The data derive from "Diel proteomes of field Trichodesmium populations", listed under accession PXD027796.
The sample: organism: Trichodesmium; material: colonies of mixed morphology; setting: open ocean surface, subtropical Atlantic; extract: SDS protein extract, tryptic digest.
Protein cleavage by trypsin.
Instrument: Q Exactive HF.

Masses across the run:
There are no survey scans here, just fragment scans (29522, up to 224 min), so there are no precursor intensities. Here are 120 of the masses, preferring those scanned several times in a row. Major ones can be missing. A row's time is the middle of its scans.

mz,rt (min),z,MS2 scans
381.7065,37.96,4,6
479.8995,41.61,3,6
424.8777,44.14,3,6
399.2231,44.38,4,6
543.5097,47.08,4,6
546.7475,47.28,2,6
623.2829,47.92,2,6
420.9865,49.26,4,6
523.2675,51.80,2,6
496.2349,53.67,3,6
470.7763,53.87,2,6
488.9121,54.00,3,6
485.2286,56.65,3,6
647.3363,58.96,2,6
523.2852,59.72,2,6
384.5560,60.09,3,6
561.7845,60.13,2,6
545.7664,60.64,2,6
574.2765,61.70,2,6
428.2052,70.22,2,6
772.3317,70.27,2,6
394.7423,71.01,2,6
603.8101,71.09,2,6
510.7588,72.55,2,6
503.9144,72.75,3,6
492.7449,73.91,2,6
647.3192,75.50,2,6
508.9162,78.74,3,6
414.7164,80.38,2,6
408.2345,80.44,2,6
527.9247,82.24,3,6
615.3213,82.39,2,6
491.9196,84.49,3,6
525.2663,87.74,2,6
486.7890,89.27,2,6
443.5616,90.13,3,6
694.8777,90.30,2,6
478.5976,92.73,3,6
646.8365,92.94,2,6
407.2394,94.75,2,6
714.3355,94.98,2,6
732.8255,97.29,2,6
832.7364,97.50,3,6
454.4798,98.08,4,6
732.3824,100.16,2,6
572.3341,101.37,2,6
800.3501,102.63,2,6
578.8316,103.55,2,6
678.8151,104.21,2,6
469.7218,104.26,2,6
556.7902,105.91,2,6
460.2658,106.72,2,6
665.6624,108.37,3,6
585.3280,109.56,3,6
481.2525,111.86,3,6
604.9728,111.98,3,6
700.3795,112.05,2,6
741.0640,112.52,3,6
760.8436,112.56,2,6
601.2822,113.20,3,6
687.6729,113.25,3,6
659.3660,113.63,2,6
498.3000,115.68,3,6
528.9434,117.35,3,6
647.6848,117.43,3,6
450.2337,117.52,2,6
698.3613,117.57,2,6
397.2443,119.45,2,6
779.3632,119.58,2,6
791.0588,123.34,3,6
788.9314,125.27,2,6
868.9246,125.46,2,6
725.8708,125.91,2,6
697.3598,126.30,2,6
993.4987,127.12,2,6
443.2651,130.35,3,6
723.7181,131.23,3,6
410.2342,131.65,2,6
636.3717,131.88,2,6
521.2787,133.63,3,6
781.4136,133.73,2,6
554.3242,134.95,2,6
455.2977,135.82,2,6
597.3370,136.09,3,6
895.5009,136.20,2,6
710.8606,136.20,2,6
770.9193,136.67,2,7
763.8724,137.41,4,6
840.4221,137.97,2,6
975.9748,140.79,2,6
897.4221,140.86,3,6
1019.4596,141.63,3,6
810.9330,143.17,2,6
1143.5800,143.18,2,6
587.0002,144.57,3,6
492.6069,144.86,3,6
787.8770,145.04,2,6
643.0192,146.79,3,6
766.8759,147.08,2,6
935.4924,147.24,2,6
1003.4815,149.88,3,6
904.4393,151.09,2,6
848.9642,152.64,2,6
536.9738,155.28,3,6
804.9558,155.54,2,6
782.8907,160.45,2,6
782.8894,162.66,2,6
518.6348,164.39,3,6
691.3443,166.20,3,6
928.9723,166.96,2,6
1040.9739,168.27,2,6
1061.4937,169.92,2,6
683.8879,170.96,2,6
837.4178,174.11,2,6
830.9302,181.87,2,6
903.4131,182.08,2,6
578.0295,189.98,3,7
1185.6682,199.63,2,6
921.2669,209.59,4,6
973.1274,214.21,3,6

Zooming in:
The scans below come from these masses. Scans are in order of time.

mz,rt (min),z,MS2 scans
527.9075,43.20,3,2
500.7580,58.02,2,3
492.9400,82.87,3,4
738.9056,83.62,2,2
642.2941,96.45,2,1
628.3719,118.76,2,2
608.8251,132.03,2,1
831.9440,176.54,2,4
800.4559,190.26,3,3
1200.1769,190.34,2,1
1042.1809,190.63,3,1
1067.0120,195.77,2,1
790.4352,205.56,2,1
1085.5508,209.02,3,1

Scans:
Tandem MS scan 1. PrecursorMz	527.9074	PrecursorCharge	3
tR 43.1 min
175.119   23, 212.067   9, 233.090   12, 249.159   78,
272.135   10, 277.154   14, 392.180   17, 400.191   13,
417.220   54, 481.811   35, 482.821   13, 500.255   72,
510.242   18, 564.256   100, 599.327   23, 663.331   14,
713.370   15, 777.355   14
Peptide call: IYDANNNNVM[Oxidation]QNR
Estimated confidence: confident, 99%
Runners-up: none
Peak labels: y4 564.26, a2 249.16, y4-CH4SO 500.26, y3 417.22, y1 175.12, y5-CH4SO 599.33, b3 392.18, y6-CH4SO 713.37, b2 277.15, y6 777.36, y5 663.33, y3-NH3 400.19, y2-NH3 272.14

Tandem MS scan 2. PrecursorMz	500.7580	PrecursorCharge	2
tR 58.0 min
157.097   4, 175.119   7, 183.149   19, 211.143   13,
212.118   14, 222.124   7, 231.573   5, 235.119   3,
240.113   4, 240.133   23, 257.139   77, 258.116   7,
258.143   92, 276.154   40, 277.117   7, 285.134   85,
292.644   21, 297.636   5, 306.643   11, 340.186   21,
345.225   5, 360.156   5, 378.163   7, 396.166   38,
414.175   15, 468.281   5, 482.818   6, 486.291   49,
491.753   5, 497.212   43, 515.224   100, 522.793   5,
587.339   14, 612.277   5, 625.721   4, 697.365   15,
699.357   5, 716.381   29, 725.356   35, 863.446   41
Peptide call: HFETPIEK
Estimated confidence: probable, 85%
Runners-up: HFETPLEK [unlikely, 10%]
Leucine and isoleucine cannot be told apart here.
Peak labels (top candidate): b4 515.22, y2-H2O 258.14, b2 285.13, a2 257.14, y4 486.29, b4-H2O 497.21, y7 863.45, y2 276.15, b3-H2O 396.17, b6 725.36, y6 716.38, internal-PIE 340.19, internal-PI-CO 183.15, a6 697.37, b3 414.18, y5 587.34, internal-PI 211.14, b5++ 306.64, b4++ 258.12, internal-FE 277.12, internal-FET 378.16, precursor-H2O++ 491.75, b5-H2O++ 297.64, b5 612.28, internal-FET-H2O 360.16, y6-NH3 699.36, y4-H2O 468.28

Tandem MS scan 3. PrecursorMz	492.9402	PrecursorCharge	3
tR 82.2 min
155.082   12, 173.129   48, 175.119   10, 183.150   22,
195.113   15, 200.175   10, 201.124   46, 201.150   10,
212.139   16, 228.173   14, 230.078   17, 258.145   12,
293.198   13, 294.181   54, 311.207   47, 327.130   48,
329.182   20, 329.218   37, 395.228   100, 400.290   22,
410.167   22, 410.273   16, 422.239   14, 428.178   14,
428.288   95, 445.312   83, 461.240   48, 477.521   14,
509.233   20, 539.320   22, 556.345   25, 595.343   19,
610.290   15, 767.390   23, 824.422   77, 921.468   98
Peptide call: KVTVQPGD[Carbamidomethyl]TVTFK
Estimated confidence: probable, 90%
Runners-up: none
Peak labels: y3 395.23, y8 921.47, b4 428.29, y7 824.42, y2 294.18, internal-VT-CO 173.13, internal-PGD[Carbamidomethyl] 327.13, y8++ 461.24, b3-H2O 311.21, internal-VT 201.12, b3 329.22, b5 556.35, y6 767.39, b5-NH3 539.32, a4 400.29, internal-TVQ 329.18, y5 595.34, internal-GD[Carbamidomethyl] 230.08, b4-H2O 410.27, b2 228.17, internal-PGD[Carbamidomethyl]T 428.18, internal-PG 155.08, a2 200.18

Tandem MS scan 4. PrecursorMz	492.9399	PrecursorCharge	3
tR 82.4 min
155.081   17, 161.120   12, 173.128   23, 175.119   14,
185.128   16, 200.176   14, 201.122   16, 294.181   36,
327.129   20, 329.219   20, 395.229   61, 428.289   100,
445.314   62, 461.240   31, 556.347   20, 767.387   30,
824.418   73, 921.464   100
Same precursor as scan 3 and at about the same time. Shared peaks include that scan's b4, b5, y2, y3, y6, y7, y8 and y8++.
Peptide call: KVTVQPGD[Carbamidomethyl]TVTFK
Estimated confidence: likely, 70%
Runners-up: anything else [unlikely, 30%]
Peak labels: y8 921.46, b4 428.29, y7 824.42, y3 395.23, y2 294.18, y8++ 461.24, y6 767.39, internal-VT-CO 173.13, b5 556.35, internal-PGD[Carbamidomethyl] 327.13, b3 329.22, internal-PG 155.08, internal-VT 201.12, a2 200.18

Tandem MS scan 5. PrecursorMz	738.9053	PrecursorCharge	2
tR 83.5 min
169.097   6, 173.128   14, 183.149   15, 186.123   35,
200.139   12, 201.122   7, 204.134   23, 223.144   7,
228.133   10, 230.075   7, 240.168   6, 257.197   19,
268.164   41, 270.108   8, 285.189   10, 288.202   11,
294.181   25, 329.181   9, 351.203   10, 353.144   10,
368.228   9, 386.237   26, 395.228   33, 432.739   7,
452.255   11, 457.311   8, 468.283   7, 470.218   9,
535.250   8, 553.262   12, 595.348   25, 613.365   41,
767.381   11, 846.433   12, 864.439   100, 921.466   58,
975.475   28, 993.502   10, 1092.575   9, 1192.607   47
The same neutral mass as scan 3, at another charge. A modification may sit on another residue here, which would move the fragments between the two sites. Shared peaks include that scan's y2, y3 and y5.
Peptide call: [Carbamidomethyl]-KVTVQPGDTVTFK
Estimated confidence: likely, 75%
Runners-up: K[Carbamidomethyl]VTVQPGDTVTFK [unlikely, 15%]
Same sequence; the site is what is uncertain.
Peak labels (top candidate): y8 864.44, y11 1192.61, b2-NH3 268.16, b5 613.37, b1 186.12, y3 395.23, y9-NH3 975.48, b3 386.24, y2 294.18, y5 595.35, a2 257.20, internal-VT-CO 173.13, internal-VQ-CO 200.14, y8-H2O 846.43, y7 767.38, internal-VQ 228.13, b2 285.19, b3-H2O 368.23, internal-TVQ 329.18, internal-PGD 270.11, b4-NH3 468.28, b8-H2O++ 432.74, internal-VT 201.12

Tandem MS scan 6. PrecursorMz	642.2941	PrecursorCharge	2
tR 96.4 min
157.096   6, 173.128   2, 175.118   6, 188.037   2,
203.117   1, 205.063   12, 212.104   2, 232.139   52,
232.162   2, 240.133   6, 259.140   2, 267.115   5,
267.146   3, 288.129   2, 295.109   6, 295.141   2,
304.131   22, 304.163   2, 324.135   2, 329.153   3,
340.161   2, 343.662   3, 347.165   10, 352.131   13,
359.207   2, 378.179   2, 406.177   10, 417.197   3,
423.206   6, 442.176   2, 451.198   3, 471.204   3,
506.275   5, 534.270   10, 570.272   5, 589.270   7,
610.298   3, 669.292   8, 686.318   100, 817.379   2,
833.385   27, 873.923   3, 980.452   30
Peptide call: VGM[Oxidation]FFPNQN[Deamidated]GR
Estimated confidence: confident, 99%
Runners-up: none
Peak labels: y6 686.32, y2 232.14, y8 980.45, y7 833.39, b3 304.13, internal-GM[Oxidation]F 352.13, internal-GM[Oxidation] 205.06, y3 347.17, b5-CH4SO 534.27, y6-NH3 669.29, y5 589.27, internal-M[Oxidation]F 295.11, y1 175.12, a4 423.21, b3-CH4SO 240.13, b2 157.10, internal-M[Oxidation]F-CO 267.12, y3-H2O 329.15, y6++ 343.66, y7++ 417.20, b4 451.20, internal-FF-CO 267.15, internal-FF 295.14, internal-PNQ 340.16, internal-PN 212.10, internal-M[Oxidation]FF 442.18

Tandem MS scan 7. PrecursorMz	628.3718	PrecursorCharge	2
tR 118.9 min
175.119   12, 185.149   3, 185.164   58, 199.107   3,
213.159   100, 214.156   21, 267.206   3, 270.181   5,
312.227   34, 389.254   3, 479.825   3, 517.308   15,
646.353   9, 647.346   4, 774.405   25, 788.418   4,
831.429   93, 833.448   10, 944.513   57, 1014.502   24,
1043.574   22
Peptide call: VLVLGGAEGATLR
Estimated confidence: confident, 99%
Runners-up: none
Peak labels: b2 213.16, y9 831.43, a2 185.16, y10 944.51, b3 312.23, y8 774.41, y11 1043.57, y5 517.31, y1 175.12, y6 646.35, internal-VLG 270.18, y3 389.25

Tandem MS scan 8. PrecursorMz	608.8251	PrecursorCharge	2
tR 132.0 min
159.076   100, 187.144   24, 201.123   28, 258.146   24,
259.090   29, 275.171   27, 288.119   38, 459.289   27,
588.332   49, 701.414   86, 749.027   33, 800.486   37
Peptide call: SAEEVIEALQK
Estimated confidence: confident, 99%
Runners-up: none
Peak labels: b2 159.08, y6 701.41, y5 588.33, b3 288.12, y7 800.49, internal-EE 259.09, y4 459.29, y2 275.17, y2-NH3 258.15

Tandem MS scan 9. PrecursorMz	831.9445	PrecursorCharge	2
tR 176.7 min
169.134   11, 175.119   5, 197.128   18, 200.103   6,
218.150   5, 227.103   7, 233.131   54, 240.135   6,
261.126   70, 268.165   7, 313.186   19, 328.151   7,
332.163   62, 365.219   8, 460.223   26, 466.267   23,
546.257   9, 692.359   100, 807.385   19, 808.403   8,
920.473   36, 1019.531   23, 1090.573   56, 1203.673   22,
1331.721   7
Peptide call: M[Oxidation]LAQLAVLDPETFAK
Estimated confidence: confident, 99%
Runners-up: none
Peak labels: y6 692.36, b2 261.13, b3 332.16, y10 1090.57, a2 233.13, y8 920.47, b4 460.22, y4 466.27, y9 1019.53, y11 1203.67, internal-LAQ 313.19, y7 807.39, b2-CH4SO 197.13, internal-PETFA 546.26, y3 365.22, b3-CH4SO 268.17, y12 1331.72, internal-PE 227.10, internal-PET 328.15, internal-AQ 200.10, y2 218.15

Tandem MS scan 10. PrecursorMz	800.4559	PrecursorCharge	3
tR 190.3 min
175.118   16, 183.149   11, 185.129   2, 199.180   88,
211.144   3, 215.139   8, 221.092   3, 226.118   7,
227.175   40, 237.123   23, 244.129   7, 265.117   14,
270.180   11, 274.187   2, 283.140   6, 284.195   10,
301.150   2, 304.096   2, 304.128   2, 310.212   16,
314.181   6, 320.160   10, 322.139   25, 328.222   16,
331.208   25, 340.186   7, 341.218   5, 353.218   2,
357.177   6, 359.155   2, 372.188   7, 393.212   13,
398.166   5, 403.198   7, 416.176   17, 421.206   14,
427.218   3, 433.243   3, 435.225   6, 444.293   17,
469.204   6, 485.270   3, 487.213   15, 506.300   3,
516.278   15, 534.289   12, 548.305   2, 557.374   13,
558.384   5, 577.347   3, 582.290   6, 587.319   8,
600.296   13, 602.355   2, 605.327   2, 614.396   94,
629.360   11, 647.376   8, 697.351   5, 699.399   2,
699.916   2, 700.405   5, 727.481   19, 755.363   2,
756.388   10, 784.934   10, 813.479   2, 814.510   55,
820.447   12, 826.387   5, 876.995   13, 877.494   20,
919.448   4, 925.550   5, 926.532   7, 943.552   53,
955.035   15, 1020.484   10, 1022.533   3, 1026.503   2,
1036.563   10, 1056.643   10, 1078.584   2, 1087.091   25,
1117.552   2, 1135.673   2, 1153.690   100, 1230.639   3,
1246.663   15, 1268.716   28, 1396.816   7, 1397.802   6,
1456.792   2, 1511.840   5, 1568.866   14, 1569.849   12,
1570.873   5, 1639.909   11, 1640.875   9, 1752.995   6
Peptide call: LITYGVLAGDKDPIESIGLIGVR
Estimated confidence: confident, 99%
Runners-up: none
Peak labels: y11 1153.69, y6 614.40, a2 199.18, y8 814.51, y9 943.55, b2 227.18, y12 1268.72, y21++ 1087.09, y3 331.21, internal-TYG 322.14, internal-TY-CO 237.12, y17++ isotope 877.49, y7 727.48, y4 444.29, internal-GDKD 416.18, b3 328.22, y1 175.12, b3-H2O 310.21, y19++ 955.04, b12 1246.66, internal-TY 265.12, y15 1568.87, internal-TYGV 421.21, y17++ 877.00, y5 557.37, y16++ 820.45, internal-PI-CO 183.15, b6-H2O 629.36, internal-GVL 270.18, y16 1639.91, internal-YGV 320.16, y10 1056.64, y15++ 784.93, internal-VLA 284.20, y20++ 1036.56, b6 647.38, internal-IT 215.14, y18++ 926.53, internal-AGDK 372.19, y13 1396.82, internal-DK 244.13, internal-PIE 340.19, y17 1753.00, internal-ITYG 435.23, internal-LAGD 357.18, y3-NH3 314.18, internal-GVLA 341.22, y14 1511.84, y9-H2O 925.55, internal-YG 221.09, internal-YGVL 433.24, y11++ 577.35, internal-PIES 427.22, internal-PI 211.14, y2 274.19, b14 1456.79, y21-NH3++ 1078.58, internal-LA 185.13, internal-GDK 301.15, b5 548.31, y11-H2O 1135.67, internal-DKD 359.16, b8-H2O 813.48, internal-TYG-H2O 304.13

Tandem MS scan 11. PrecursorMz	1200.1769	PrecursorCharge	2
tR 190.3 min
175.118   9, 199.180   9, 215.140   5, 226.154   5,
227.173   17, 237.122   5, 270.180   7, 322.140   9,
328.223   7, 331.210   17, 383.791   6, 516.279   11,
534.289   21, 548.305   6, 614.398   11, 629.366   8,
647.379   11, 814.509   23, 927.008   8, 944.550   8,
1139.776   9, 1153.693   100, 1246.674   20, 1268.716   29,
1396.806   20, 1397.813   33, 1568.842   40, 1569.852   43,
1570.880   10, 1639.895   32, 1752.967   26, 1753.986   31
The same neutral mass as scan 10, at another charge and at about the same time. Recurring here: scan 10's y6, y8, y11, y12, y13, y15, y16 and y17.
Peptide call: LITYGVLAGDKDPIESIGLIGVR
Estimated confidence: confident, 99%
Runners-up: none
Peak labels: y11 1153.69, y15 isotope 1569.85, y15 1568.84, y13 isotope 1397.81, y16 1639.90, y12 1268.72, y17 1752.97, y8 814.51, b12 1246.67, y13 1396.81, y3 331.21, b2 227.17, y6 614.40, b6 647.38, y1 175.12, a2 199.18, internal-TYG 322.14, b6-H2O 629.37, internal-GVL 270.18, b3 328.22, b5 548.31, internal-IT 215.14

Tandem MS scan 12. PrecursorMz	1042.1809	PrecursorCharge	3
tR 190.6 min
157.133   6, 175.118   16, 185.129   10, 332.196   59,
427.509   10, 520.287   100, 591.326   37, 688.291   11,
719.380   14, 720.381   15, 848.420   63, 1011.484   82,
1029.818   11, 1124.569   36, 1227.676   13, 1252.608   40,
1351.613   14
Peptide call: IAFLFTGQGSQYTNMGRQLYEQAPTFR
Estimated confidence: probable, 90%
Runners-up: none
Peak labels: y4 520.29, y8 1011.48, y7 848.42, b3 332.20, y5 591.33, y9 1124.57, y1 175.12, y6 719.38, b2 185.13, a2 157.13

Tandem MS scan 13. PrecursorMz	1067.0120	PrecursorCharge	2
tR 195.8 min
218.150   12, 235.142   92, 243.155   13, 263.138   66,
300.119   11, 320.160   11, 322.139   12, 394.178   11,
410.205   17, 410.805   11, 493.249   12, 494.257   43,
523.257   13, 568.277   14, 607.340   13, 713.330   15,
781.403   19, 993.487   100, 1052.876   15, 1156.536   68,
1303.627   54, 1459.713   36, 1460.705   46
Peptide call: YVFTYGVFYPDSSIFEAK
Estimated confidence: confident, 99%
Runners-up: none
Peak labels: y9 993.49, a2 235.14, y10 1156.54, b2 263.14, y11 1303.63, y13 isotope 1460.71, y4 494.26, y13 1459.71, y7 781.40, b3 410.21, b6-H2O 713.33, y5 607.34, b4-H2O 493.25, y2 218.15, internal-TYG 322.14, internal-PDS 300.12, internal-YGV 320.16

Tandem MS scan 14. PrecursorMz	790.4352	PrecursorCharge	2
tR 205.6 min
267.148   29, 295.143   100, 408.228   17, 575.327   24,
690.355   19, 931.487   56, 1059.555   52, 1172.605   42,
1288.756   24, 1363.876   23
Peptide call: FFILQQIDTLWR
Estimated confidence: confident, 99%
Runners-up: none
Peak labels: b2 295.14, y8 1059.56, a2 267.15, y4 575.33, y5 690.36, b3 408.23

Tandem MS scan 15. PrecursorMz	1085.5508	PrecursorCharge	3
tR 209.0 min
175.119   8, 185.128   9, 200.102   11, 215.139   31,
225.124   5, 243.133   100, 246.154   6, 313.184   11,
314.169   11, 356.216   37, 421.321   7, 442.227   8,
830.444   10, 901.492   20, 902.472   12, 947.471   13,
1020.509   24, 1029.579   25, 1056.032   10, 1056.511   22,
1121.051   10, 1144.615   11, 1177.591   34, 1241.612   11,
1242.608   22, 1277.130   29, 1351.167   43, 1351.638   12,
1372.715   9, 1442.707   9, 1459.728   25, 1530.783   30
Peptide call: LELAQFAELEAFSQFASDLDKATQNQLAR
Estimated confidence: confident, 99%
Runners-up: none
Peak labels: b2 243.13, b3 356.22, b21++ 1177.59, a2 215.14, y14 1530.78, y23++ 1277.13, y13 1459.73, y9 1029.58, y18++ 1020.51, y8 901.49, b8 902.47, y22++ 1241.61, y10 1144.62, internal-ELA 314.17, internal-AQ 200.10, internal-LAQ 313.18, y19++ 1056.03, y7 830.44, y12 1372.72, internal-LA 185.13, y13-NH3 1442.71, internal-ELAQ 442.23, y1 175.12, y2 246.15, b2-H2O 225.12

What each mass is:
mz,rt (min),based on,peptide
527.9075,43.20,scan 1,IYDANNNNVM[Oxidation]QNR
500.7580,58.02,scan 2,HFETPIEK
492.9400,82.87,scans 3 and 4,KVTVQPGD[Carbamidomethyl]TVTFK
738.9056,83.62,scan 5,[Carbamidomethyl]-KVTVQPGDTVTFK (site uncertain)
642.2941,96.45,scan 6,VGM[Oxidation]FFPNQN[Deamidated]GR
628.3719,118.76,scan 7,VLVLGGAEGATLR
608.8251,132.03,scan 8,SAEEVIEALQK
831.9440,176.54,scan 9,M[Oxidation]LAQLAVLDPETFAK
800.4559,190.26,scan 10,LITYGVLAGDKDPIESIGLIGVR
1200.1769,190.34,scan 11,LITYGVLAGDKDPIESIGLIGVR
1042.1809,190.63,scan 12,IAFLFTGQGSQYTNMGRQLYEQAPTFR
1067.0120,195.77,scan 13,YVFTYGVFYPDSSIFEAK
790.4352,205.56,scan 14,FFILQQIDTLWR
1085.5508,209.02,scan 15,LELAQFAELEAFSQFASDLDKATQNQLAR